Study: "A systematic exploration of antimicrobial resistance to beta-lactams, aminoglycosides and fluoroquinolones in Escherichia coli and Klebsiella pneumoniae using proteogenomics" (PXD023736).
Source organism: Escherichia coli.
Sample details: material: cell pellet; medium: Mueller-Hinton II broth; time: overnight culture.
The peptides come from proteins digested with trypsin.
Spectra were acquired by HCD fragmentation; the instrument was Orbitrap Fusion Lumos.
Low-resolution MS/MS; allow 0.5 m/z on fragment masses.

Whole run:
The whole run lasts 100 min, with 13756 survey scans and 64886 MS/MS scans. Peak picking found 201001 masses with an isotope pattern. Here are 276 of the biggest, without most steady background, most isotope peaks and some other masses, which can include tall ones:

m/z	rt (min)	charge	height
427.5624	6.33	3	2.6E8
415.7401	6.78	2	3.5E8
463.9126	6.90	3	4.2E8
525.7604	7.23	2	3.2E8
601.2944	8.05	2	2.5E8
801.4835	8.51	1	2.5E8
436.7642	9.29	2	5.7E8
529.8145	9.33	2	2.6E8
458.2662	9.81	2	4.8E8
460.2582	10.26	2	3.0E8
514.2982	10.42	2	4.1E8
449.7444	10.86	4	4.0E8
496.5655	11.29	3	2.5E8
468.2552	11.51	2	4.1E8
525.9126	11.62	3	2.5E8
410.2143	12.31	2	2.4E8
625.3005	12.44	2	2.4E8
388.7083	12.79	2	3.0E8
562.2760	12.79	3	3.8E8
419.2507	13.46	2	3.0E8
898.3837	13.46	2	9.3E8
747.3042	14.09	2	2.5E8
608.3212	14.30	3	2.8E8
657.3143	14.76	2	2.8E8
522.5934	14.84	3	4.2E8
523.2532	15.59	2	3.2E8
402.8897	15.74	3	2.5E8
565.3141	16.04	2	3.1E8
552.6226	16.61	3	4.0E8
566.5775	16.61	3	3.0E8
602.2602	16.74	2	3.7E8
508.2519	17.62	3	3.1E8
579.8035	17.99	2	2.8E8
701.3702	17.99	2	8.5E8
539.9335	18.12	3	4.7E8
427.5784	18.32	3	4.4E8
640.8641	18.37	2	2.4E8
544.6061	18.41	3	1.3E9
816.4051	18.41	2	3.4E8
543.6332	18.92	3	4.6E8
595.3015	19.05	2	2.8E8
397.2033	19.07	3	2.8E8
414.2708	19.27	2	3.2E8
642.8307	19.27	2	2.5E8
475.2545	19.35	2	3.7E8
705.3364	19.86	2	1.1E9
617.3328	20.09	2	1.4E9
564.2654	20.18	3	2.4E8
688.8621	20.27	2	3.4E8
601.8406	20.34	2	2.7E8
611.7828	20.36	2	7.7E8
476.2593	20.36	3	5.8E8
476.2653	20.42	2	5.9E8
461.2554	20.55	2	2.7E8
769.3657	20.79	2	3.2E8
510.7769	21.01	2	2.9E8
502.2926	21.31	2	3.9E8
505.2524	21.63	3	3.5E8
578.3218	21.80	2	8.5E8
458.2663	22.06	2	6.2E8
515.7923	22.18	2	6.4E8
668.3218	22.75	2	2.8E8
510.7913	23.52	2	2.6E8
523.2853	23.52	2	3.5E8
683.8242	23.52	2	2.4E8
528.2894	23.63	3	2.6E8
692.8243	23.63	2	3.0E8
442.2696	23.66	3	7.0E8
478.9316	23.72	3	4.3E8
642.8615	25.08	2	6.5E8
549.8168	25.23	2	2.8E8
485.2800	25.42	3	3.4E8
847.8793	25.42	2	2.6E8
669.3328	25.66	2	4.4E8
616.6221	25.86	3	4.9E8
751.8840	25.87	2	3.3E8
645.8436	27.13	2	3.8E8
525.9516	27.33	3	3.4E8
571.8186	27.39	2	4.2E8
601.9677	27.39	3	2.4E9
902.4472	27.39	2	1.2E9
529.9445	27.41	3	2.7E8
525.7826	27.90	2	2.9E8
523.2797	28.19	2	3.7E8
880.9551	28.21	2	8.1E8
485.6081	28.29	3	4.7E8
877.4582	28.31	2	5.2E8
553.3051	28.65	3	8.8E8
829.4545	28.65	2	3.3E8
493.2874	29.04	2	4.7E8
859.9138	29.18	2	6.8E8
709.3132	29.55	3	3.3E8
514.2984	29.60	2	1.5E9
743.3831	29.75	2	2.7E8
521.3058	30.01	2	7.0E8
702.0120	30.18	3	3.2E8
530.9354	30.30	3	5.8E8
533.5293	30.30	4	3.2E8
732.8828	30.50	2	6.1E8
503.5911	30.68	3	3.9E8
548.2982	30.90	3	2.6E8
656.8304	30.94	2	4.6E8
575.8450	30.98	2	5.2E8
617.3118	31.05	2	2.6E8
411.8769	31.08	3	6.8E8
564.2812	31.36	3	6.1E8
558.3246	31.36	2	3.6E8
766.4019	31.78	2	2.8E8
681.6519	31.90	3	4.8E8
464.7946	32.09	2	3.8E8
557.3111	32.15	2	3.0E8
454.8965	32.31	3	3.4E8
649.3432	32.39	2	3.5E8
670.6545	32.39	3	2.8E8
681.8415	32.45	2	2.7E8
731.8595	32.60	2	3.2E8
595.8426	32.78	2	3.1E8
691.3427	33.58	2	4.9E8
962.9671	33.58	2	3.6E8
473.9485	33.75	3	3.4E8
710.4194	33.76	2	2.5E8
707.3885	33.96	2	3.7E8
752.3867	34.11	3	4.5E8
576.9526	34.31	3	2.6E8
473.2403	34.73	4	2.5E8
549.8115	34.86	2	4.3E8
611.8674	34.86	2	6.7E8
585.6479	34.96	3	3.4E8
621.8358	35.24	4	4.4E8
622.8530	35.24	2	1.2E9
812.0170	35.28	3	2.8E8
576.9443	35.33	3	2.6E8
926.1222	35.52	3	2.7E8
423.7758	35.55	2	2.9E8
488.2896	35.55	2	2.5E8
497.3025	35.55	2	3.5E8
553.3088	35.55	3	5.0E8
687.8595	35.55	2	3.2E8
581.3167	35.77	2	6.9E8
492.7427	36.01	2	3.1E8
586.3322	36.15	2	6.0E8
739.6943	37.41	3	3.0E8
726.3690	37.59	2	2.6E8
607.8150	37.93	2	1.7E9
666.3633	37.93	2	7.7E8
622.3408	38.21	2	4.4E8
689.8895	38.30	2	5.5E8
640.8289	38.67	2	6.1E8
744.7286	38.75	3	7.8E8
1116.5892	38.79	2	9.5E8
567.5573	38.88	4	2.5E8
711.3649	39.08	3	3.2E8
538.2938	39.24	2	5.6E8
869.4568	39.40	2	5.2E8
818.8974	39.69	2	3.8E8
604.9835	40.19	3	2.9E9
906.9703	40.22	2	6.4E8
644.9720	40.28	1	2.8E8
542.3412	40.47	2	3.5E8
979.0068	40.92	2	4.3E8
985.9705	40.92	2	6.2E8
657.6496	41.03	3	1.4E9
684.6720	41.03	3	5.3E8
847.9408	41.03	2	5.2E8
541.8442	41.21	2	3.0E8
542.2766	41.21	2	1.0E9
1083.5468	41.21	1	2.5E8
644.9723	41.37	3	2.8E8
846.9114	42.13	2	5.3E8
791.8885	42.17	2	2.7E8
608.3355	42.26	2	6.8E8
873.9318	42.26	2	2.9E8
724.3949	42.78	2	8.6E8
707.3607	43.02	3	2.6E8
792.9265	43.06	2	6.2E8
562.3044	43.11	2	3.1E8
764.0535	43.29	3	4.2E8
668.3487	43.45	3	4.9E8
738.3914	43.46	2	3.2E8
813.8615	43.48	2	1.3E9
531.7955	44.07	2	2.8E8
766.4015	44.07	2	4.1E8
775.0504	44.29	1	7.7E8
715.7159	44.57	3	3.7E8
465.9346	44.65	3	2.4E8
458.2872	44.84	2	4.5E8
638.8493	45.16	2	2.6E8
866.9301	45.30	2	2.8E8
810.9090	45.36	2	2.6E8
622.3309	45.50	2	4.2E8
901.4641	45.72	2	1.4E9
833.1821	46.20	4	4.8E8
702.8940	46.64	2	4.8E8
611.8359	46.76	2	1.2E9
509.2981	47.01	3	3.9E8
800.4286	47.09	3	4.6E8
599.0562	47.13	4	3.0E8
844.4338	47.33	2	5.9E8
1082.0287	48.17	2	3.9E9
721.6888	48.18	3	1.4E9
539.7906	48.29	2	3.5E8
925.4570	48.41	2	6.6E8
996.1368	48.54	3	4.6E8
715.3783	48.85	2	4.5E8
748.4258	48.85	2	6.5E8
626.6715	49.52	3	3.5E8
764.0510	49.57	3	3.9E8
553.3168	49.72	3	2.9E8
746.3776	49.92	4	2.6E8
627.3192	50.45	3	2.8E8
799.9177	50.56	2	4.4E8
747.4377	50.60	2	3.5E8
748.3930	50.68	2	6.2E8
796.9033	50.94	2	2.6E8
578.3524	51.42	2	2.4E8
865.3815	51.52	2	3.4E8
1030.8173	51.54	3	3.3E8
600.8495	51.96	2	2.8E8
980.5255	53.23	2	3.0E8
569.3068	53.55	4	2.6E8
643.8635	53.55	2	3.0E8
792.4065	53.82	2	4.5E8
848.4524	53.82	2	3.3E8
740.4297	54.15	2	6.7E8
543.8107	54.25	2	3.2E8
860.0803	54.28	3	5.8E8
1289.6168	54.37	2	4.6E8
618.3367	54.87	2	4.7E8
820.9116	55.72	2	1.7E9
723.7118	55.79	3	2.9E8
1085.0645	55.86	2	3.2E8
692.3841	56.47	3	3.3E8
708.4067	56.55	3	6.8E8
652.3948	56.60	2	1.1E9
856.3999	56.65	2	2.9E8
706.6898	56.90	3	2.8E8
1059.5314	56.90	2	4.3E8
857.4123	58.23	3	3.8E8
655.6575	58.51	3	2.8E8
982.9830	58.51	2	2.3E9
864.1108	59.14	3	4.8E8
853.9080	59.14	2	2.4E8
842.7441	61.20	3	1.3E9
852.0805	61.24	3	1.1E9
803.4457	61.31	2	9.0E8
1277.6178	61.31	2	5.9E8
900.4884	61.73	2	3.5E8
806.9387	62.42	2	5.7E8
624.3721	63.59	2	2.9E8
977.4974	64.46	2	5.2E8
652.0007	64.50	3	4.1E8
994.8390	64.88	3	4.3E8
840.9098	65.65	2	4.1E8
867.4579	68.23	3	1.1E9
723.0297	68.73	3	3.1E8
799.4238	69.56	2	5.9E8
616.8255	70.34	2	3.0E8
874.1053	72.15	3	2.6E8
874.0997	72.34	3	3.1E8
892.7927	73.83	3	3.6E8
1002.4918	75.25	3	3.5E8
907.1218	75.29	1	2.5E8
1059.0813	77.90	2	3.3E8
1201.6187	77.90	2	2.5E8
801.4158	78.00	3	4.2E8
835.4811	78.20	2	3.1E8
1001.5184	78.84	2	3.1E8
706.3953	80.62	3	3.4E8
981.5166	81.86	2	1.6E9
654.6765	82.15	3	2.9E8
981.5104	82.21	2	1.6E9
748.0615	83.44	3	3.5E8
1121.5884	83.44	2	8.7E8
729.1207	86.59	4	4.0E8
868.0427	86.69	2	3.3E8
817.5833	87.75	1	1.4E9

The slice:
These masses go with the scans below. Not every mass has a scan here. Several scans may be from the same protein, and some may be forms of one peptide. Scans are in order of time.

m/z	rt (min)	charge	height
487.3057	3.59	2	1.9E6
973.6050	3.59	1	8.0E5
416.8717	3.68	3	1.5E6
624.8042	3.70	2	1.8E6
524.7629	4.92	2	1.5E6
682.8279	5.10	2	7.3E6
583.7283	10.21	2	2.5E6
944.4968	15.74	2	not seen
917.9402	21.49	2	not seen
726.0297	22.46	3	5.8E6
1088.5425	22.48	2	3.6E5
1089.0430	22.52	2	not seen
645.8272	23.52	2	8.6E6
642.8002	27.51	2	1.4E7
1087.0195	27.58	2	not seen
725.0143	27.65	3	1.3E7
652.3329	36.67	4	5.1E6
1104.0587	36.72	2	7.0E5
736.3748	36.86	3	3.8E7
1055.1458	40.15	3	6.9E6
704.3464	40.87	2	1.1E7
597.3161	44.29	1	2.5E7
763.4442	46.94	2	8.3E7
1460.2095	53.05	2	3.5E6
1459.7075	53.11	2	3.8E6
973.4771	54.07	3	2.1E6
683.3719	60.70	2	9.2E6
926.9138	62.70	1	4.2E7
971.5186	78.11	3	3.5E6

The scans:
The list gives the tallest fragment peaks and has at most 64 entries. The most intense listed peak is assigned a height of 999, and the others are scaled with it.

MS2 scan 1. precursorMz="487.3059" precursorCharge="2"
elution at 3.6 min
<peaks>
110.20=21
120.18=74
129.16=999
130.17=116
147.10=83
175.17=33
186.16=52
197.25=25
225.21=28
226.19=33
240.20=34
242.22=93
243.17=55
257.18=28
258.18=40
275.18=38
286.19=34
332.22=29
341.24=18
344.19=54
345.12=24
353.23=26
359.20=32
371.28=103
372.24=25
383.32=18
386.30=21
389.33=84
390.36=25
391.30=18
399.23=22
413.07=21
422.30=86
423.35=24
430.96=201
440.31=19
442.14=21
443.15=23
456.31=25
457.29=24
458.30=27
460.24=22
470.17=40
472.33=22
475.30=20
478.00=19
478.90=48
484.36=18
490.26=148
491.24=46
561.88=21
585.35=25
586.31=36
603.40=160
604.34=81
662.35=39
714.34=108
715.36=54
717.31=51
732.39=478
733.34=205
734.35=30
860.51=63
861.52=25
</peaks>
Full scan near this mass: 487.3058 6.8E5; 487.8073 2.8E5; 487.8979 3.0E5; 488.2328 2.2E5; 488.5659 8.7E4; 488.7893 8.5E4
Peak labels:
| m/z | ion |
|---|---|
| 129.16 | y1-H2O |
| 147.10 | y1 |
| 225.21 | b2-NH3 |
| 242.22 | b2 |
| 257.18 | y2-H2O |
| 258.18 | y2-NH3 |
| 275.18 | y2 |
| 332.22 | y3 |
| 353.23 | b3-H2O |
| 371.28 | b3 |
| 389.33 | y4 |
| 390.36 | y4 isotope |
| 430.96 | y8^2 |
| 456.31 | a4 |
| 472.33 | y5-H2O |
| 484.36 | b4 |
| 490.26 | y5 |
| 491.24 | y5 isotope |
| 586.31 | y6-NH3 |
| 603.40 | y6 |
| 604.34 | y6 isotope |
| 714.34 | y7-H2O |
| 732.39 | y7 |
| 733.34 | y7 isotope |
| 860.51 | y8 |
| 861.52 | y8 isotope |
Leading candidate: LKEITGGKK, probability 99%
Protein: Quinone oxidoreductase 1 (qorA, P28304)

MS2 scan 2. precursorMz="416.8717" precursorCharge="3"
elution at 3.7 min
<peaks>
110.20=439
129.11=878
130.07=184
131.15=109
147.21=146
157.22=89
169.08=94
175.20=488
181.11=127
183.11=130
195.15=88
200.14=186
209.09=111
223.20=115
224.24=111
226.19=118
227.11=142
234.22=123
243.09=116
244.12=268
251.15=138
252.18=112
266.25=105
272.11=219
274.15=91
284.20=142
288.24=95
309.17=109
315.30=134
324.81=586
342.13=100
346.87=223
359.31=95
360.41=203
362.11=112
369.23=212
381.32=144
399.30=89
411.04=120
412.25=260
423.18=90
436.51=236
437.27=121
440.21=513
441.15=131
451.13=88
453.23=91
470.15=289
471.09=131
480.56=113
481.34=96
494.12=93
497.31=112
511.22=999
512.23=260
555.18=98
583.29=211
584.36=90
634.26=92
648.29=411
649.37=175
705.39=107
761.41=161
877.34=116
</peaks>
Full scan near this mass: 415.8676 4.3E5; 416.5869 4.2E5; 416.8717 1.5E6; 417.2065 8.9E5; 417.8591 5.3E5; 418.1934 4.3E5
Peak labels:
| m/z | ion |
|---|---|
| 110.20 | immonium H |
| 175.20 | y1 |
| 324.81 | y6^2 |
| 342.13 | b3-H2O |
| 369.23 | y3 |
| 381.32 | y7^2 |
| 411.04 | prec-H2O^3 |
| 423.18 | y4-NH3 |
| 440.21 | y4 |
| 441.15 | y4 isotope |
| 470.15 | b4-H2O |
| 511.22 | y5 |
| 512.23 | y5 isotope |
| 583.29 | b5-H2O |
| 584.36 | b5-H2O isotope |
| 648.29 | y6 |
| 649.37 | y6 isotope |
| 761.41 | y7 |
Leading candidate: QC[Carbamidomethyl]AQLHAAGHR, probability 99%
Protein: Glutamate 5-kinase (proB, P0A7B7)

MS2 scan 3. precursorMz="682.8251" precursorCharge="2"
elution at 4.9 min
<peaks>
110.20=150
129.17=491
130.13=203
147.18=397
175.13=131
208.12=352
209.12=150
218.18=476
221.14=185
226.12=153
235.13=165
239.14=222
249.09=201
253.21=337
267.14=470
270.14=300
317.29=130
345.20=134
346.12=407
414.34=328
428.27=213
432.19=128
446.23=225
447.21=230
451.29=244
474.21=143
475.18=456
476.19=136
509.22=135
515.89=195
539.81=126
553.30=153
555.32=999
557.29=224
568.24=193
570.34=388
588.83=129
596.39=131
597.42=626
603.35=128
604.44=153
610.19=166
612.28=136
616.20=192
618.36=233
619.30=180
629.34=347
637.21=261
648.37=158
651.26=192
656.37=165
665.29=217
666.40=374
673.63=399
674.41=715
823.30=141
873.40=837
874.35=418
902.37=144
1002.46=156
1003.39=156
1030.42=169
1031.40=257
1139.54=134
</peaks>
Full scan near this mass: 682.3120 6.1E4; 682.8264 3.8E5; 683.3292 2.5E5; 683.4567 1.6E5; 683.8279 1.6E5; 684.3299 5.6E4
Peak labels:
| m/z | ion |
|---|---|
| 110.20 | immonium H |
| 129.17 | y1-H2O |
| 147.18 | y1 |
| 208.12 | b2-H2O |
| 218.18 | y2 |
| 226.12 | b2 |
| 317.29 | y3 |
| 345.20 | b3-H2O |
| 346.12 | b3-NH3 |
| 428.27 | y4-H2O or y8-H2O^2 |
| 446.23 | y4 |
| 474.21 | b4-H2O |
| 475.18 | b4-NH3 |
| 476.19 | b4-NH3 isotope |
| 570.34 | y10^2 |
| 648.37 | y6 |
| 673.63 | prec-H2O^2 |
| 873.40 | y8 |
| 874.35 | y8 isotope |
| 902.37 | b8-NH3 |
| 1002.46 | y9 |
| 1030.42 | b9-H2O |
| 1031.40 | b9-NH3 |
| 1139.54 | y10 |
Leading candidate: QPHEPQSDEVAK, probability 99%
Protein: Formate dehydrogenase, nitrate-inducible, major subunit (fdnG, P24183)

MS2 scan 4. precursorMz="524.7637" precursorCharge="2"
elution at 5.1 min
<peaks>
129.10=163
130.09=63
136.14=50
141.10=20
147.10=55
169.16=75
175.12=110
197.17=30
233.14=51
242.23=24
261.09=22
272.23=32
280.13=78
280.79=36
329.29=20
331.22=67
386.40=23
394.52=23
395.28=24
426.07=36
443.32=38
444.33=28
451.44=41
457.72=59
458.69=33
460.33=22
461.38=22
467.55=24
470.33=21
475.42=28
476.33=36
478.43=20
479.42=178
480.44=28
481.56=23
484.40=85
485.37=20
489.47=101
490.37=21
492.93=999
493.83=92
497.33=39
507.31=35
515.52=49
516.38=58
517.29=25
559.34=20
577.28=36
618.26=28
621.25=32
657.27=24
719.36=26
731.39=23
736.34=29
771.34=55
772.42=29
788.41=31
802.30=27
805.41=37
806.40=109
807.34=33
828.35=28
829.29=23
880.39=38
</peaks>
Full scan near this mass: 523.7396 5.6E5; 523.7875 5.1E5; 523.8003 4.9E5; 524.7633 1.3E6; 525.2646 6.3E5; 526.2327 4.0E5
Peak labels:
| m/z | ion |
|---|---|
| 141.10 | a2 |
| 169.16 | b2 |
| 175.12 | y1 |
| 489.47 | y8^2 |
| 492.93 | y3 |
| 493.83 | y3 isotope |
| 621.25 | y4 |
| 719.36 | y5-NH3 |
| 736.34 | y5 |
| 805.41 | y6-H2O |
| 806.40 | y6-NH3 |
| 807.34 | y6-NH3 isotope |
| 880.39 | y7 |
Leading candidate: APGSDKW[Trp->Kynurenin]QR, probability 85%
Protein: Formate dehydrogenase, nitrate-inducible, major subunit (fdnG, P24183)

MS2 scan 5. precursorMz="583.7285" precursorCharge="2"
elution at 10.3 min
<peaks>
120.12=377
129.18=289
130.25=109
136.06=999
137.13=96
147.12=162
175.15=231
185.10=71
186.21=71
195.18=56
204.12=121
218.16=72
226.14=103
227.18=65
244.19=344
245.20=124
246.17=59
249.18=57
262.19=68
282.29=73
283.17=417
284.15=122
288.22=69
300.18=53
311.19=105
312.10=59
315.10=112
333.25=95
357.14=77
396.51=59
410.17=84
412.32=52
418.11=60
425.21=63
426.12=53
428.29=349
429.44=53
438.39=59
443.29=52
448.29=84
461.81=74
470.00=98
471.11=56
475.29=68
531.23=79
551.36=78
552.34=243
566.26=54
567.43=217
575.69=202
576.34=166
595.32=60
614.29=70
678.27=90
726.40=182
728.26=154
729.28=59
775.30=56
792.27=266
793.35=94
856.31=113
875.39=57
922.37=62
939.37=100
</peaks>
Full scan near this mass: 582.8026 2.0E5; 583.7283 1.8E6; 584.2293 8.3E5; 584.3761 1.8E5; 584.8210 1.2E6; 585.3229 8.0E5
Peak labels:
| m/z | ion |
|---|---|
| 120.12 | immonium F |
| 129.18 | y1-H2O |
| 147.12 | y1 |
| 186.21 | y2-H2O |
| 204.12 | y2 |
| 283.17 | a2 |
| 311.19 | b2 |
| 315.10 | y3-H2O |
| 333.25 | y3 |
| 425.21 | b3 |
| 448.29 | y4 |
| 595.32 | y5 |
| 856.31 | y7 |
Leading candidate: YFNM[Oxidation]M[Oxidation]DEGK, probability 99%
Protein: Formate dehydrogenase, nitrate-inducible, major subunit (fdnG, P24183)

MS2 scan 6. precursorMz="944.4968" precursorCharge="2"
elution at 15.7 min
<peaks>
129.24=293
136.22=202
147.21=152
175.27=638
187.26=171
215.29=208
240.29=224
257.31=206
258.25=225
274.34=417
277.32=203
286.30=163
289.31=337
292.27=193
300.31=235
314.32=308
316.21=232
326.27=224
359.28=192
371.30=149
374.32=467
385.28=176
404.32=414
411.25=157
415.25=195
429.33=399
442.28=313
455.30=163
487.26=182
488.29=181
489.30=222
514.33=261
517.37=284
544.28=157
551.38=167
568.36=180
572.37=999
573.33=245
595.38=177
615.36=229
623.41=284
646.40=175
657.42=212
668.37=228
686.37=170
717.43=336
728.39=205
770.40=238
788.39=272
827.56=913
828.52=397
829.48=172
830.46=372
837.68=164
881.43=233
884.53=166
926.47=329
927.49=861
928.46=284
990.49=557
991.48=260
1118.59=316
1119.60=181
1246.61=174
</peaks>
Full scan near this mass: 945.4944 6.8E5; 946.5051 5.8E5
Peak labels:
| m/z | ion |
|---|---|
| 136.22 | immonium Y |
| 175.27 | y1 |
| 187.26 | a2 |
| 215.29 | b2 |
| 286.30 | a3 or y2-NH3 |
| 314.32 | b3 |
| 374.32 | y3 |
| 385.28 | b4 |
| 489.30 | y4 |
| 514.33 | b5 |
| 770.40 | b7 |
| 827.56 | y7 |
| 828.52 | y7 isotope |
| 837.68 | y14^2 |
| 881.43 | b8-NH3 |
| 990.49 | y8 |
| 991.48 | y8 isotope |
| 1118.59 | y9 |
| 1119.60 | y9 isotope |
| 1246.61 | y10 |
Leading candidate: VDVAEQQKYPLKDAQR, probability 99%
Protein: Quinone oxidoreductase 1 (qorA, P28304)

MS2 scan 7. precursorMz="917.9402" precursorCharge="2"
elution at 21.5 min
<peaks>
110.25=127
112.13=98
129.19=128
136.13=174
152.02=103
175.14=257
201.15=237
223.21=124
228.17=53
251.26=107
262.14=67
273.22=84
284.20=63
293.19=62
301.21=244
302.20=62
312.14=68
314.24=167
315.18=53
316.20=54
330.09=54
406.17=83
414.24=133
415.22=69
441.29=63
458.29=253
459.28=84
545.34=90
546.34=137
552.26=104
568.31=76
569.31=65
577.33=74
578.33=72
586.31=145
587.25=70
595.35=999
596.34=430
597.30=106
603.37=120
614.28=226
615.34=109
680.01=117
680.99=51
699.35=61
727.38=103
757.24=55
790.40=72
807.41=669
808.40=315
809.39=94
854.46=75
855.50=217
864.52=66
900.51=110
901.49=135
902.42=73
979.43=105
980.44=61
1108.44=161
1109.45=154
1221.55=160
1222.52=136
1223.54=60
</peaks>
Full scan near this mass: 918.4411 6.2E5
Peak labels:
| m/z | ion |
|---|---|
| 136.13 | immonium Y |
| 175.14 | y1 |
| 201.15 | b2 |
| 262.14 | y2 |
| 314.24 | b3 |
| 441.29 | y4-NH3 |
| 458.29 | y4 |
| 577.33 | y5-H2O |
| 586.31 | a5 |
| 595.35 | y5 |
| 596.34 | y5 isotope |
| 614.28 | b5 |
| 615.34 | b5 isotope |
| 680.01 | y12^2 |
| 699.35 | a6 |
| 727.38 | b6 |
| 790.40 | y7-NH3 |
| 807.41 | y7 |
| 808.40 | y7 isotope |
| 979.43 | y9 |
| 980.44 | y9 isotope |
| 1108.44 | y10 |
| 1221.55 | y11 |
Leading candidate: EAIYHIEGDPDHPVSR, probability 99%
Protein: Formate dehydrogenase, nitrate-inducible, major subunit (fdnG, P24183)

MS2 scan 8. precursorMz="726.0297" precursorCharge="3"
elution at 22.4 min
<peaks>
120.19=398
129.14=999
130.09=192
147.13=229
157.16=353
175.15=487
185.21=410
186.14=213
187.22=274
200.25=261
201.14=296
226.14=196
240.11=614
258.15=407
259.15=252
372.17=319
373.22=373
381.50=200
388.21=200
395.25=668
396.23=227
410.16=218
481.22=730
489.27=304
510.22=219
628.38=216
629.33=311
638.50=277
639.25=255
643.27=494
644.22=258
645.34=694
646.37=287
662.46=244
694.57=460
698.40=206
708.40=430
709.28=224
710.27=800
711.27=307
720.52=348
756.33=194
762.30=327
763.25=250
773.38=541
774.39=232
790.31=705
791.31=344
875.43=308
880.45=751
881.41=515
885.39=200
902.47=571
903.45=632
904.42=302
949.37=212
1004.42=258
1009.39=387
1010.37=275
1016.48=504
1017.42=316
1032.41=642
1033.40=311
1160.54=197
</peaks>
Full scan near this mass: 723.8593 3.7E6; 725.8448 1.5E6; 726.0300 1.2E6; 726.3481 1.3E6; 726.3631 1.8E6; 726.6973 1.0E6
Peak labels:
| m/z | ion |
|---|---|
| 120.19 | immonium F |
| 175.15 | y1 |
| 388.21 | y3 |
| 489.27 | y4 |
| 628.38 | y11-H2O^2 or y6-NH3 |
| 643.27 | b6 |
| 644.22 | b6 isotope |
| 645.34 | y6 |
| 646.37 | y6 isotope |
| 756.33 | y7-NH3 |
| 773.38 | y7 |
| 774.39 | y7 isotope |
| 790.31 | b7 |
| 791.31 | b7 isotope |
| 885.39 | b8-H2O or y8-NH3 |
| 902.47 | y8 |
| 903.45 | b8 |
| 904.42 | b8 isotope |
| 1016.48 | y9 |
| 1017.42 | y9 isotope |
| 1032.41 | b9 |
| 1033.40 | b9 isotope |
| 1160.54 | b10 |
Leading candidate: ADRDANFIEKNEQGVTVNR, probability 99%
Protein: Formate dehydrogenase, nitrate-inducible, major subunit (fdnG, P24183)

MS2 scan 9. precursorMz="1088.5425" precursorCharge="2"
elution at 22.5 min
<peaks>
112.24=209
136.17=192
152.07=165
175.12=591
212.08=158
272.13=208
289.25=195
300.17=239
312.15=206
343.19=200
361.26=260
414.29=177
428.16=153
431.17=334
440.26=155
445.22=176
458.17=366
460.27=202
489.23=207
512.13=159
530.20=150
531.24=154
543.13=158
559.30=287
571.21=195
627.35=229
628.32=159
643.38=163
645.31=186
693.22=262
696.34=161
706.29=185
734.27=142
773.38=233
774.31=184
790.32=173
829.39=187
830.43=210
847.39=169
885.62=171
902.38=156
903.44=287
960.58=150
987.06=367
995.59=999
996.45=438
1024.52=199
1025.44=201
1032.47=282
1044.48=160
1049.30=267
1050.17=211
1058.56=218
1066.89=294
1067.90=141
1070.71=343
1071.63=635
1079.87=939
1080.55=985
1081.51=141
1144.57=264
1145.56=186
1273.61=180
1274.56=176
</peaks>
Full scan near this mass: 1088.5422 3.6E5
Same neutral mass as scan 8, in a different charge state and at about the same time. Shared peaks include scan 8's b7, b8, b9, y1, y4, y6, y7 and y8.
Peak labels:
| m/z | ion |
|---|---|
| 175.12 | y1 |
| 272.13 | y2-NH3 |
| 289.25 | y2 |
| 343.19 | b3 |
| 440.26 | b4-H2O |
| 458.17 | b4 |
| 489.23 | y4 |
| 512.13 | b5-NH3 |
| 627.35 | y6-H2O |
| 643.38 | b6 |
| 645.31 | y6 |
| 773.38 | y7 |
| 790.32 | b7 |
| 902.38 | y8 |
| 903.44 | b8 |
| 995.59 | y17^2 |
| 1032.47 | b9 |
| 1079.87 | prec-H2O^2 |
| 1144.57 | y10 |
| 1145.56 | y10 isotope |
| 1273.61 | y11 |
Leading candidate: ADRDANFIEKNEQGVTVNR, probability 99%
Protein: Formate dehydrogenase, nitrate-inducible, major subunit (fdnG, P24183)

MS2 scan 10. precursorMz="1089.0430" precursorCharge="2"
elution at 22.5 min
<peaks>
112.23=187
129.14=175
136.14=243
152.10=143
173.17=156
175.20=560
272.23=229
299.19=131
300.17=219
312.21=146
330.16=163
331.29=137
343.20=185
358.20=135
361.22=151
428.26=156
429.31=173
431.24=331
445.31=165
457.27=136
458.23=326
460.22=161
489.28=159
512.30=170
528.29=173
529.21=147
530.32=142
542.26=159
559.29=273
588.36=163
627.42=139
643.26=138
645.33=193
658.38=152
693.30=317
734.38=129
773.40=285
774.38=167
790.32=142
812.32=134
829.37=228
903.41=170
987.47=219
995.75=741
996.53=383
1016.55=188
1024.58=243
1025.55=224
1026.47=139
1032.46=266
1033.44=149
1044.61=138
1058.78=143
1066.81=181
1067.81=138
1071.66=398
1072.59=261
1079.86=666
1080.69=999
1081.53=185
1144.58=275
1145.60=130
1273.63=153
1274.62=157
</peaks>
Peak labels:
| m/z | ion |
|---|---|
| 175.20 | y1 |
| 343.20 | b3 |
| 458.23 | b4 |
| 489.28 | y4 |
| 529.21 | b5 |
| 588.36 | y5 |
| 643.26 | b6 |
| 645.33 | y6 |
| 773.40 | y7 |
| 774.38 | y7 isotope |
| 790.32 | b7 |
| 903.41 | b8 |
| 995.75 | y17^2 |
| 1016.55 | y9 |
| 1032.46 | b9 |
| 1033.44 | b9 isotope |
| 1079.86 | prec-H2O^2 |
| 1144.58 | y10 |
| 1145.60 | y10 isotope |
| 1273.63 | y11 |
| 1274.62 | b11 |
Leading candidate: ADRDANFIEKNEQGVTVNR isolated at M+1, probability 99%
Protein: Formate dehydrogenase, nitrate-inducible, major subunit (fdnG, P24183)

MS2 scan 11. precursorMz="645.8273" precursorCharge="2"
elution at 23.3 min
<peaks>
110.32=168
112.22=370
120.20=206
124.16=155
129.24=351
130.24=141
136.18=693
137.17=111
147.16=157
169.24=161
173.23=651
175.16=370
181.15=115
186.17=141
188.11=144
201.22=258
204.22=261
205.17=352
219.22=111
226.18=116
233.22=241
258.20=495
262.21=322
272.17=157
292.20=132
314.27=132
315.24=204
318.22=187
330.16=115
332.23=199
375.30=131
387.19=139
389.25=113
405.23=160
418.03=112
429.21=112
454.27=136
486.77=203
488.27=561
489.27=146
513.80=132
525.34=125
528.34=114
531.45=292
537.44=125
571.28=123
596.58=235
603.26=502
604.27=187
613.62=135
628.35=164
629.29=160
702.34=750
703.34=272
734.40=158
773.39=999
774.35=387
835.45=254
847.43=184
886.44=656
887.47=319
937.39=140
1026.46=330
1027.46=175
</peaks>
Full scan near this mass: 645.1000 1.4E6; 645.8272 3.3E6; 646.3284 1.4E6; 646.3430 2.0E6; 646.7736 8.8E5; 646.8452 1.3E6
Peak labels:
| m/z | ion |
|---|---|
| 173.23 | a2 |
| 175.16 | y1 |
| 201.22 | b2 |
| 258.20 | b3 |
| 387.19 | b4-H2O |
| 405.23 | b4 |
| 488.27 | y4 |
| 489.27 | y4 isotope |
| 571.28 | b6-H2O |
| 603.26 | y5 |
| 604.27 | y5 isotope |
| 702.34 | y6 |
| 703.34 | y6 isotope |
| 773.39 | y7 |
| 774.35 | y7 isotope |
| 886.44 | y8 |
| 887.47 | y8 isotope |
Leading candidate: SLGM[Oxidation]LAVDNQAR, probability 99%
Protein: Formate dehydrogenase, nitrate-inducible, major subunit (fdnG, P24183)

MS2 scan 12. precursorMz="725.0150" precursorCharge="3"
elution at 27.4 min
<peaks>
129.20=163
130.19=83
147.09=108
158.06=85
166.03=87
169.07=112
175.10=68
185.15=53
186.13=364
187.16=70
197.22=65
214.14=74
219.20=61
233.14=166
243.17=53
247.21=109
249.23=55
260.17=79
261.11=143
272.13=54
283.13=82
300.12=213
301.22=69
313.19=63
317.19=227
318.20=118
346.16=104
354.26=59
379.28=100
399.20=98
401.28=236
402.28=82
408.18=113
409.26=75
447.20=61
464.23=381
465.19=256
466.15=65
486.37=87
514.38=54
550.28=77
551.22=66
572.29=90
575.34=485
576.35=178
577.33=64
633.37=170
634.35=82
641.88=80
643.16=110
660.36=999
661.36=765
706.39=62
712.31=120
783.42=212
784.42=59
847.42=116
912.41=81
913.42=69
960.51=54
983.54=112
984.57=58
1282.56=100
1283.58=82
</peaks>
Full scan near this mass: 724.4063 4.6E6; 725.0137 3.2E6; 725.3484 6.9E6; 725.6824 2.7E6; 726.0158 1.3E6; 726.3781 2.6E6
Peak labels:
| m/z | ion |
|---|---|
| 158.06 | a2 or y1-NH3 |
| 169.07 | b2-NH3 |
| 175.10 | y1 |
| 186.13 | b2 |
| 272.13 | a3 |
| 283.13 | b3-NH3 |
| 300.12 | b3 |
| 379.28 | y3 |
| 399.20 | b4 |
| 575.34 | y5 |
| 576.35 | y5 isotope |
| 641.88 | y13^2 |
| 706.39 | y14-H2O^2 |
| 712.31 | y6 |
| 783.42 | y7 |
| 784.42 | y7 isotope |
| 912.41 | y8 |
| 983.54 | y9 |
| 984.57 | y9 isotope |
| 1282.56 | y13 |
| 1283.58 | y13 isotope |
Leading candidate: NANVVM[Oxidation]VM[Oxidation]GGNAAEAHPVGFR, probability 99%
Protein: Formate dehydrogenase, nitrate-inducible, major subunit (fdnG, P24183)

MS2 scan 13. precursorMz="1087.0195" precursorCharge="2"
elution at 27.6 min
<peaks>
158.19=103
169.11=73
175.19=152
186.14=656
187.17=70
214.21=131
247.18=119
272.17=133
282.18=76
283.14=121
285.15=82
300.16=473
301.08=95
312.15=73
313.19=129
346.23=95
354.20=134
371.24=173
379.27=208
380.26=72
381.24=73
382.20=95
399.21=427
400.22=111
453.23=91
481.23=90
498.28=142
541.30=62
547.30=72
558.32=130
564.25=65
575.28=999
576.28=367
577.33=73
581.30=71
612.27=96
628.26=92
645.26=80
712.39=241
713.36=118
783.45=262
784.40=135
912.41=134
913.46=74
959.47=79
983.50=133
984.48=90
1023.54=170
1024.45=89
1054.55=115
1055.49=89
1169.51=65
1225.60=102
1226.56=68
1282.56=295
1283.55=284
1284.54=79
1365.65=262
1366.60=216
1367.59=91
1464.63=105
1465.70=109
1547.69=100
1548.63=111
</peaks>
The same neutral mass as scan 12, in a different charge state and at about the same time. Recurring here: that scan's y1, y3, y5, y6, y7, y8, y9 and y13.
Peak labels:
| m/z | ion |
|---|---|
| 158.19 | a2 or y1-NH3 |
| 169.11 | b2-NH3 |
| 175.19 | y1 |
| 186.14 | b2 |
| 272.17 | a3 |
| 282.18 | b3-H2O |
| 283.14 | b3-NH3 |
| 300.16 | b3 |
| 371.24 | a4 |
| 379.27 | y3 |
| 380.26 | y3 isotope |
| 381.24 | b4-H2O |
| 382.20 | b4-NH3 |
| 399.21 | b4 |
| 400.22 | b4 isotope |
| 481.23 | b5-NH3 |
| 498.28 | b5 |
| 558.32 | y5-NH3 |
| 575.28 | y5 |
| 576.28 | y5 isotope |
| 628.26 | b6-NH3 |
| 645.26 | b6 |
| 712.39 | y6 |
| 713.36 | y6 isotope |
| 783.45 | y7 |
| 784.40 | y7 isotope |
| 912.41 | y8 |
| 913.46 | y8 isotope |
| 983.50 | y9 |
| 984.48 | y9 isotope |
| 1054.55 | y10 |
| 1055.49 | y10 isotope |
| 1225.60 | y12 |
| 1226.56 | y12 isotope |
| 1282.56 | y13 |
| 1283.55 | y13 isotope |
Leading candidate: NANVVM[Oxidation]VM[Oxidation]GGNAAEAHPVGFR, probability 99%
Protein: Formate dehydrogenase, nitrate-inducible, major subunit (fdnG, P24183)

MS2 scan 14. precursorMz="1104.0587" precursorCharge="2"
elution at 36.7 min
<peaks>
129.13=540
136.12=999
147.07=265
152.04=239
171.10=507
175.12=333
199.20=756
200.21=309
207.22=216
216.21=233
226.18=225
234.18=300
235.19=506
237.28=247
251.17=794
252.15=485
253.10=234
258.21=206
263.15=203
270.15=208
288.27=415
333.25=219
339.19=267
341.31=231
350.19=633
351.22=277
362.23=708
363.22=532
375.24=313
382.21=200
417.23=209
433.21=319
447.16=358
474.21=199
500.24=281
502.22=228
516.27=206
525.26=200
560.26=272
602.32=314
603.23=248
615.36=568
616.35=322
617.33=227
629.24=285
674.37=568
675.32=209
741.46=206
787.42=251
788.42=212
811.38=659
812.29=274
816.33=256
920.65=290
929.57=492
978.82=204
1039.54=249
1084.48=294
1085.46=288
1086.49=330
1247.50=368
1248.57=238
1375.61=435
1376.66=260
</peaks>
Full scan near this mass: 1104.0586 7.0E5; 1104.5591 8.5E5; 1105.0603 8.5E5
Peak labels:
| m/z | ion |
|---|---|
| 129.13 | y1-H2O |
| 136.12 | immonium Y |
| 147.07 | y1 |
| 171.10 | a2 |
| 199.20 | b2 |
| 333.25 | y3 |
| 362.23 | b3 |
| 433.21 | b4 |
| 447.16 | y4 |
| 560.26 | y5 |
| 674.37 | y6 |
| 675.32 | y6 isotope |
| 811.38 | y7 |
| 812.29 | y7 isotope |
| 1084.48 | y10 |
| 1247.50 | y11 |
| 1248.57 | y11 isotope |
| 1375.61 | y13 |
| 1376.66 | y13 isotope |
Leading candidate: VVYAQSALGAYSSVHNINADK, probability 98%
Protein: a variant or close relative of Quinone oxidoreductase 1 (qorA, P28304)

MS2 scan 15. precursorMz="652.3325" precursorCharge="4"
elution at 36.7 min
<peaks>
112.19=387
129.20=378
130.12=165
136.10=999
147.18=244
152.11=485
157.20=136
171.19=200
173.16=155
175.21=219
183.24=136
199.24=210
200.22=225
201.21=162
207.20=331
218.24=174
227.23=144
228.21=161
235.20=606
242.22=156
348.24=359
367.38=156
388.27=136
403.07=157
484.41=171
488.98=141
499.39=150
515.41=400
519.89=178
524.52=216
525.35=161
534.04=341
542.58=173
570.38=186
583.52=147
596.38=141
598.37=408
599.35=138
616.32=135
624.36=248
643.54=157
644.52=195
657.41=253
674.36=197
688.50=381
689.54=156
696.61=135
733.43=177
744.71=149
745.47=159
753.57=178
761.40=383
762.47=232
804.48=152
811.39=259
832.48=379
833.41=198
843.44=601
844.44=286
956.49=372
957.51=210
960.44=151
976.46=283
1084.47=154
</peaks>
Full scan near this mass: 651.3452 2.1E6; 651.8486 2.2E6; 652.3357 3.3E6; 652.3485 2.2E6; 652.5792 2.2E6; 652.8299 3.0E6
Relative to scan 14, this peptide measures about 399.20 Da heavier. Recurring here: that scan's y1, y6, y7 and y10. Moved by the same mass: that scan's b2 to 598.37 (b6 here), b3 to 761.40 (b7 here), b4 to 832.48 (b8 here).
Peak labels:
| m/z | ion |
|---|---|
| 129.20 | b2 or y1-H2O |
| 136.10 | immonium Y |
| 147.18 | y1 |
| 499.39 | b5 or y9^2 |
| 524.52 | b10^2 |
| 570.38 | a6 |
| 598.37 | b6 |
| 599.35 | b6 isotope |
| 616.32 | b12^2 or y18^3 |
| 624.36 | y11^2 |
| 674.36 | y6 |
| 688.50 | y13^2 |
| 733.43 | a7 |
| 761.40 | b7 |
| 762.47 | b7 isotope |
| 804.48 | a8 |
| 811.39 | y7 |
| 832.48 | b8 |
| 833.41 | b8 isotope |
| 960.44 | b9 |
| 1084.47 | y10 |
Leading candidate: AGDRVVYAQSALGAYSSVHNINADK, probability 99%
Protein: a variant or close relative of Quinone oxidoreductase 1 (qorA, P28304)

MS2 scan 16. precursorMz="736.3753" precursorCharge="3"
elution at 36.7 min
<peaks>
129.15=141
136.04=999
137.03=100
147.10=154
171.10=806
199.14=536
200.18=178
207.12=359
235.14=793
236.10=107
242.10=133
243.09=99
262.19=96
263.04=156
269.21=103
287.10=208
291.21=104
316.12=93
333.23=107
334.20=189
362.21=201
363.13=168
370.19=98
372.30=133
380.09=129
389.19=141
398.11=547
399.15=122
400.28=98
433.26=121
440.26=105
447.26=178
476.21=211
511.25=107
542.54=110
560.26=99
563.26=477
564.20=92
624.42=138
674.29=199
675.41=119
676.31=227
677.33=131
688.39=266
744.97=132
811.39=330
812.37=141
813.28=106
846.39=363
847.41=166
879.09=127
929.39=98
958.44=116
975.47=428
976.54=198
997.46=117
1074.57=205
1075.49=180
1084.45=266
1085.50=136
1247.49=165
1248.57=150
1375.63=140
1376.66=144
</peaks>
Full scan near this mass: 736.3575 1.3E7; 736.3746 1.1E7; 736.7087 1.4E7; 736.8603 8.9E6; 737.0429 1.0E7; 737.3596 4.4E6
Same neutral mass as scan 14, at another charge and at about the same time. The peaks in common include that scan's y3, y4, y5, y6, y7, y10, y11 and y13.
Peak labels:
| m/z | ion |
|---|---|
| 129.15 | y1-H2O |
| 136.04 | immonium Y |
| 147.10 | y1 |
| 171.10 | a2 |
| 199.14 | b2 |
| 262.19 | y2 |
| 316.12 | y3-NH3 |
| 333.23 | y3 |
| 334.20 | a3 |
| 362.21 | b3 |
| 433.26 | b4 |
| 440.26 | y12^3 |
| 447.26 | y4 |
| 560.26 | y5 |
| 624.42 | y11^2 |
| 674.29 | y6 |
| 688.39 | y13^2 |
| 744.97 | y14^2 |
| 811.39 | y7 |
| 812.37 | y7 isotope |
| 879.09 | y17-H2O^2 |
| 997.46 | y9 |
| 1084.45 | y10 |
| 1085.50 | y10 isotope |
| 1247.49 | y11 |
| 1248.57 | y11 isotope |
| 1375.63 | y13 |
| 1376.66 | y13 isotope |
Leading candidate: VVYAQSALGAYSSVHNINADK, probability 99%
Protein: a variant or close relative of Quinone oxidoreductase 1 (qorA, P28304)

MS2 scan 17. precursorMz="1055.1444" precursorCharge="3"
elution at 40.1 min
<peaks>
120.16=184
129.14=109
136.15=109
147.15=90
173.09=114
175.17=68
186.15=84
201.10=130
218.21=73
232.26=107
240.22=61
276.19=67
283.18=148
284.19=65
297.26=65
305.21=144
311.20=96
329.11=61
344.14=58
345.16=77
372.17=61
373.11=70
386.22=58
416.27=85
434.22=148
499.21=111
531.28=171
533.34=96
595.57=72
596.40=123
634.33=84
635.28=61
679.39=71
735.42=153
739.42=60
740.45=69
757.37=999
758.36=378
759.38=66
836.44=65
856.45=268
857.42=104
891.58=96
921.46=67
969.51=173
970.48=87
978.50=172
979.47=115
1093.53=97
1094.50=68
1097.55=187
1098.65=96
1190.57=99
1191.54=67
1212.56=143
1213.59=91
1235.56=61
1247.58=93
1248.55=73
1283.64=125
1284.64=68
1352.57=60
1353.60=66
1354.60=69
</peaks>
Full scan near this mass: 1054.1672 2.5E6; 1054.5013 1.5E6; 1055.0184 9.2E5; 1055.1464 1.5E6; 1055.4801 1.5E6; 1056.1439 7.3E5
Peak labels:
| m/z | ion |
|---|---|
| 120.16 | immonium F |
| 173.09 | b3^2 |
| 175.17 | y1 |
| 232.26 | y2 |
| 283.18 | y5^2 |
| 345.16 | b3 |
| 757.37 | b15^2 |
| 856.45 | b17^2 |
| 1190.57 | y23^2 |
Leading candidate: WTGNDIPDFGNAAPGTPTGPFIM[Oxidation]QPEGM[Oxidation]GR, probability 35%; else W[Oxidation]TGNDIPDFGNAAPGTPTGPFIM[Oxidation]QPEGMGR, probability 10%
Protein: Formate dehydrogenase, nitrate-inducible, major subunit (fdnG, P24183), if the peptide is right

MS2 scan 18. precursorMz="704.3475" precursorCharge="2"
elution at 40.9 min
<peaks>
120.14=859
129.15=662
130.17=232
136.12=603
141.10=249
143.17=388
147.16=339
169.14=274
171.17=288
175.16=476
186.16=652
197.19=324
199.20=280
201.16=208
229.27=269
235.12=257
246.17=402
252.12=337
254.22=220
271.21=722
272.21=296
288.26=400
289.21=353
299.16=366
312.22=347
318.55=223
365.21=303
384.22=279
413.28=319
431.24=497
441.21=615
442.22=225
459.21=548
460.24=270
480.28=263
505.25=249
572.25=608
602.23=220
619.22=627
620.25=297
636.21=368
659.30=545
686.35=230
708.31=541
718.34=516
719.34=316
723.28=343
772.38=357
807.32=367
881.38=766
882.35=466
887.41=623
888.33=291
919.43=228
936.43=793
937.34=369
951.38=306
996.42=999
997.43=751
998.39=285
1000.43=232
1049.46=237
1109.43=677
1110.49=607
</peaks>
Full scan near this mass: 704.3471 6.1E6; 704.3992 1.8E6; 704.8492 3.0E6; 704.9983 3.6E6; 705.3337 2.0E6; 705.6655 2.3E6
Peak labels:
| m/z | ion |
|---|---|
| 129.15 | b2 |
| 136.12 | immonium Y |
| 175.16 | y1 |
| 186.16 | b3 |
| 271.21 | a4 or y2-H2O |
| 299.16 | b4 |
| 384.22 | a5 |
| 441.21 | y7^2 |
| 505.25 | y4 |
| 602.23 | y5-NH3 |
| 619.22 | y5 |
| 620.25 | y5 isotope |
| 718.34 | y6 |
| 719.34 | y6 isotope |
| 881.38 | y7 |
| 882.35 | y7 isotope |
| 996.42 | y8 |
| 997.43 | y8 isotope |
| 1109.43 | y9 |
Leading candidate: GAGLLDYVNSENR, probability 99%
Protein: Formate dehydrogenase, nitrate-inducible, major subunit (fdnG, P24183)

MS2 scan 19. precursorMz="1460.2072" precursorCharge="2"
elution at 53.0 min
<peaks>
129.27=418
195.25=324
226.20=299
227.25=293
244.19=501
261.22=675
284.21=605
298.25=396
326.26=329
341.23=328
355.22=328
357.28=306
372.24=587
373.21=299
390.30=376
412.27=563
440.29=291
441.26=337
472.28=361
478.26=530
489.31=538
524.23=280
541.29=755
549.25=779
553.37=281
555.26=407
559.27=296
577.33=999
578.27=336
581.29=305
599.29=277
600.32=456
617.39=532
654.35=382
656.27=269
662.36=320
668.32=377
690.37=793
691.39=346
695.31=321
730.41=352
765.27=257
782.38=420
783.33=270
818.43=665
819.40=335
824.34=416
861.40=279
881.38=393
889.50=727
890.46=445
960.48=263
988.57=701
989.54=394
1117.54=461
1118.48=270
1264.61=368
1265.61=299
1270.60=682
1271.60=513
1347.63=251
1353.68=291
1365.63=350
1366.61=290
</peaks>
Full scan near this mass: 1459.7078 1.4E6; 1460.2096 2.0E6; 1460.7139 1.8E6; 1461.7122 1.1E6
Peak labels:
| m/z | ion |
|---|---|
| 195.25 | b2 |
| 261.22 | y2 |
| 390.30 | y3 |
| 478.26 | b5 |
| 489.31 | y4 |
| 559.27 | b6-H2O |
| 577.33 | b6 |
| 578.27 | b6 isotope |
| 599.29 | y5-H2O |
| 617.39 | y5 |
| 662.36 | a7 |
| 690.37 | b7 |
| 691.39 | b7 isotope |
| 730.41 | y6 |
| 818.43 | b8 |
| 819.40 | b8 isotope |
| 861.40 | a9 |
| 889.50 | b9 |
| 890.46 | b9 isotope |
| 960.48 | a10 |
| 988.57 | b10 |
| 989.54 | b10 isotope |
| 1117.54 | b11 |
| 1118.48 | b11 isotope |
| 1264.61 | b12 |
| 1265.61 | b12 isotope |
| 1347.63 | b13-H2O |
| 1365.63 | b13 |
| 1366.61 | b13 isotope |
Leading candidate: HGGPEVLQAVEFTPADPAEN[Deamidated]EIQVENK, probability 65%; else HGGPEVLQAVEFTPADPAENEIQVENK isolated at M+1, probability 20%
Protein: Quinone oxidoreductase 1 (qorA, P28304)

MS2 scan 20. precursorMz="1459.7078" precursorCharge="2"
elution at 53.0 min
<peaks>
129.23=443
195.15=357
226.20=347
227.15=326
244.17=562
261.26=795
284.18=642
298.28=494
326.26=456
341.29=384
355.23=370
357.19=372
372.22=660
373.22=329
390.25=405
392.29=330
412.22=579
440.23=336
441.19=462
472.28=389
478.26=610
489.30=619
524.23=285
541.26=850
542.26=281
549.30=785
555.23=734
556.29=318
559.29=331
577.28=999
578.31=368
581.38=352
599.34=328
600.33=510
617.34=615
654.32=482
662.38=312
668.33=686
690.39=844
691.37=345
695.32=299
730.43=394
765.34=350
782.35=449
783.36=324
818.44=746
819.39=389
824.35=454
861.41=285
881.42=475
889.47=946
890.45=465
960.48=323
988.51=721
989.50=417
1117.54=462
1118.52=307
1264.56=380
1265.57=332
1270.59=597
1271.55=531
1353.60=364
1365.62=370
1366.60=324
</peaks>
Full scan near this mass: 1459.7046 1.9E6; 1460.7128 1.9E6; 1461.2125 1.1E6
Peak labels:
| m/z | ion |
|---|---|
| 195.15 | b2 |
| 261.26 | y2 |
| 390.25 | y3 |
| 478.26 | b5 |
| 489.30 | y4 |
| 559.29 | b6-H2O |
| 577.28 | b6 |
| 578.31 | b6 isotope |
| 617.34 | y5 |
| 690.39 | b7 |
| 691.37 | b7 isotope |
| 730.43 | y6 |
| 818.44 | b8 |
| 819.39 | b8 isotope |
| 861.41 | a9 |
| 889.47 | b9 |
| 890.45 | b9 isotope |
| 988.51 | b10 |
| 989.50 | b10 isotope |
| 1117.54 | b11 |
| 1118.52 | b11 isotope |
| 1264.56 | b12 |
| 1265.57 | b12 isotope |
| 1270.59 | y11 |
| 1271.55 | y11 isotope |
| 1365.62 | b13 |
| 1366.60 | b13 isotope |
Leading candidate: HGGPEVLQAVEFTPADPAENEIQVENK, probability 99%
Protein: Quinone oxidoreductase 1 (qorA, P28304)

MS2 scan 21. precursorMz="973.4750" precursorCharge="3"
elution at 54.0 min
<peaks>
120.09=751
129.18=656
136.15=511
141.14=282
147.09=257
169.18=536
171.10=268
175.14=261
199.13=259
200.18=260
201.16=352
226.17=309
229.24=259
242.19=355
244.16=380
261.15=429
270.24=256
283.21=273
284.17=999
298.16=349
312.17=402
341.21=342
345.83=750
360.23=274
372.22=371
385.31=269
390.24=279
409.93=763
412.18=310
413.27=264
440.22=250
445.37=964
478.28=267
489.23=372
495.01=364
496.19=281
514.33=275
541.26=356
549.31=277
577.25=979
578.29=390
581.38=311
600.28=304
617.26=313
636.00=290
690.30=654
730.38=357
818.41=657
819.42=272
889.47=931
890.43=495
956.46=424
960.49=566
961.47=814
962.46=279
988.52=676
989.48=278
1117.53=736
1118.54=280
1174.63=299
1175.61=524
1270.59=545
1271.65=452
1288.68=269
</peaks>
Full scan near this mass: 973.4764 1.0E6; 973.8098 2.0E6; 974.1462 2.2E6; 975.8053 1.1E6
The same neutral mass as scan 20, at another charge. Shared peaks include that scan's b10, b11, y2, y3, y4, y5, y6 and y11.
Peak labels:
| m/z | ion |
|---|---|
| 120.09 | immonium F |
| 147.09 | y1 |
| 175.14 | b4^2 |
| 261.15 | y2 |
| 345.83 | b7^2 |
| 390.24 | y3 |
| 409.93 | b8^2 |
| 445.37 | b9^2 |
| 478.28 | b5 |
| 489.23 | y4 |
| 495.01 | b10^2 |
| 549.31 | a6 |
| 577.25 | b6 |
| 578.29 | b6 isotope |
| 617.26 | y5 |
| 636.00 | y11^2 |
| 690.30 | b7 |
| 730.38 | y6 |
| 818.41 | b8 |
| 819.42 | b8 isotope |
| 889.47 | b9 |
| 890.43 | b9 isotope |
| 988.52 | b10 |
| 989.48 | b10 isotope |
| 1117.53 | b11 |
| 1118.54 | b11 isotope |
| 1270.59 | y11 |
| 1271.65 | y11 isotope |
Leading candidate: HGGPEVLQAVEFTPADPAENEIQVENK, probability 99%
Protein: Quinone oxidoreductase 1 (qorA, P28304)

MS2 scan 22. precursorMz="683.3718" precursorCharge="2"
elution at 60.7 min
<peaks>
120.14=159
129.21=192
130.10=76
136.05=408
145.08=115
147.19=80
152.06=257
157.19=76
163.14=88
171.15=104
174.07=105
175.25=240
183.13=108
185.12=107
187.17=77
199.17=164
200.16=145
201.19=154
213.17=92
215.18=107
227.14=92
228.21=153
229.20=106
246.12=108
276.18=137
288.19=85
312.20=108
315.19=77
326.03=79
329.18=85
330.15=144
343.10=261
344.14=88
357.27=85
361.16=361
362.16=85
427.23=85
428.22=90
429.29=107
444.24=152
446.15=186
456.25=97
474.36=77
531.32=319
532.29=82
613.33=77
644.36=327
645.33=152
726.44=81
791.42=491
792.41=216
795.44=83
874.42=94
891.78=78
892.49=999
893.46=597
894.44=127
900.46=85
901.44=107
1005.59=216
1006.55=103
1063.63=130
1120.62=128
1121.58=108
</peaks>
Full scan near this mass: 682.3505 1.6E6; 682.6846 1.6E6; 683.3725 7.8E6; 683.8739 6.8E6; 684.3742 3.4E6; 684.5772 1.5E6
Peak labels:
| m/z | ion |
|---|---|
| 120.14 | immonium F |
| 145.08 | b2 |
| 157.19 | y1-H2O |
| 175.25 | y1 |
| 246.12 | b3 |
| 288.19 | y2 |
| 343.10 | b4-H2O |
| 361.16 | b4 |
| 362.16 | b4 isotope |
| 427.23 | y4-NH3 |
| 444.24 | y4 |
| 446.15 | a5 |
| 456.25 | b5-H2O |
| 474.36 | b5 |
| 531.32 | y5 |
| 532.29 | y5 isotope |
| 644.36 | y6 |
| 645.33 | y6 isotope |
| 791.42 | y7 |
| 792.41 | y7 isotope |
| 892.49 | y8 |
| 893.46 | y8 isotope |
| 1005.59 | y9 |
| 1006.55 | y9 isotope |
| 1120.62 | y10 |
| 1121.58 | y10 isotope |
Leading candidate: SGTDITFLSGVLR, probability 99%
Protein: Formate dehydrogenase, nitrate-inducible, major subunit (fdnG, P24183)

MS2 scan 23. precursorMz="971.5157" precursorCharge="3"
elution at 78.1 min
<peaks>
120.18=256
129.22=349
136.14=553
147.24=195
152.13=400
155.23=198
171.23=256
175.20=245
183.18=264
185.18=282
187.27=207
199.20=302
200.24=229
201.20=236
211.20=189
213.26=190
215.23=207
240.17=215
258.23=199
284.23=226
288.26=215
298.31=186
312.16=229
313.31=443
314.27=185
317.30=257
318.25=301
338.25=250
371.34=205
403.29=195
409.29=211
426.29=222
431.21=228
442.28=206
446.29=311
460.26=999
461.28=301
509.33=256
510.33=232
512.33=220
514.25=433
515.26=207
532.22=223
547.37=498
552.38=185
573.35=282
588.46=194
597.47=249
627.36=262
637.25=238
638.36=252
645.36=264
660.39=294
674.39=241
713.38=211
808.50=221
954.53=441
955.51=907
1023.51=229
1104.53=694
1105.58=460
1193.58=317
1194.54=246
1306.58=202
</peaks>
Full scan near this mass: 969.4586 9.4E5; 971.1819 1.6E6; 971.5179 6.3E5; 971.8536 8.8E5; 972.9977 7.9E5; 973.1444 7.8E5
Peak labels:
| m/z | ion |
|---|---|
| 129.22 | y1-H2O |
| 136.14 | immonium Y |
| 147.24 | y1 |
| 258.23 | y2-H2O |
| 442.28 | y4-H2O |
| 460.26 | y4 |
| 461.28 | y4 isotope |
| 509.33 | b5 |
| 512.33 | b10^2 |
| 573.35 | y5 |
| 597.47 | b12^2 |
| 637.25 | b6 |
| 674.39 | y6 |
| 1023.51 | b10 |
| 1104.53 | y10 |
| 1105.58 | y10 isotope |
| 1193.58 | b12 |
| 1194.54 | b12 isotope |
Leading candidate: GHSNIQGLTDLGLLSTSLPGYLTLPSEK isolated at M+1, probability 75%
Protein: Formate dehydrogenase, nitrate-inducible, major subunit (fdnG, P24183), if the peptide is right

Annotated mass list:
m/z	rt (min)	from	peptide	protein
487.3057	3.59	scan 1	LKEITGGKK	qorA
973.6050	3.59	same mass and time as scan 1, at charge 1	LKEITGGKK	qorA
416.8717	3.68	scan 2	QC[Carbamidomethyl]AQLHAAGHR	proB
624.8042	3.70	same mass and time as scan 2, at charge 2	QC[Carbamidomethyl]AQLHAAGHR	proB
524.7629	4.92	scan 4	APGSDKW[Trp->Kynurenin]QR	fdnG
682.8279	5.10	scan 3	QPHEPQSDEVAK	fdnG
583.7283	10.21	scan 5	YFNM[Oxidation]M[Oxidation]DEGK	fdnG
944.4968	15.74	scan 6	VDVAEQQKYPLKDAQR	qorA
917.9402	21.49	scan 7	EAIYHIEGDPDHPVSR	fdnG
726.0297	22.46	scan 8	ADRDANFIEKNEQGVTVNR	fdnG
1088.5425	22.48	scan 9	ADRDANFIEKNEQGVTVNR	fdnG
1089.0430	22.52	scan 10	ADRDANFIEKNEQGVTVNR isolated at M+1	fdnG
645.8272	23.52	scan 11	SLGM[Oxidation]LAVDNQAR	fdnG
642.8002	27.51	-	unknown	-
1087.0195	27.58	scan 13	NANVVM[Oxidation]VM[Oxidation]GGNAAEAHPVGFR	fdnG
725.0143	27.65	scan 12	NANVVM[Oxidation]VM[Oxidation]GGNAAEAHPVGFR	fdnG
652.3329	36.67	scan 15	AGDRVVYAQSALGAYSSVHNINADK	a variant or close relative of qorA
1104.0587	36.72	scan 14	VVYAQSALGAYSSVHNINADK	a variant or close relative of qorA
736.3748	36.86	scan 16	VVYAQSALGAYSSVHNINADK	a variant or close relative of qorA
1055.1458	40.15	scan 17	WTGNDIPDFGNAAPGTPTGPFIM[Oxidation]QPEGM[Oxidation]GR (only a guess)	fdnG, if the peptide is right
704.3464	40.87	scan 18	GAGLLDYVNSENR	fdnG
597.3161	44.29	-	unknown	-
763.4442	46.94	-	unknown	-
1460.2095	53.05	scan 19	HGGPEVLQAVEFTPADPAEN[Deamidated]EIQVENK (uncertain)	qorA
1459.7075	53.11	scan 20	HGGPEVLQAVEFTPADPAENEIQVENK	qorA
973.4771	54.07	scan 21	HGGPEVLQAVEFTPADPAENEIQVENK	qorA
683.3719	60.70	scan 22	SGTDITFLSGVLR	fdnG
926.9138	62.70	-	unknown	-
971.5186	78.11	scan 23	GHSNIQGLTDLGLLSTSLPGYLTLPSEK isolated at M+1 (uncertain)	fdnG, if the peptide is right

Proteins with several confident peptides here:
- Scans 1, 6, 14, 15, 16, 19, 20 and 21: 5 peptides of Quinone oxidoreductase 1 (qorA, P28304) or of its close relatives.
- Scans 3, 4, 5, 7, 8, 9, 10, 11, 12, 13, 18 and 22: 9 peptides of Formate dehydrogenase, nitrate-inducible, major subunit (fdnG, P24183). These scans cover residues 73-88, 95-107, 115-123, 139-157, 183-194, 222-242, 277-289, 540-548 and 684-695 of its 1015 residues. Scans 17 and 23 may belong here too.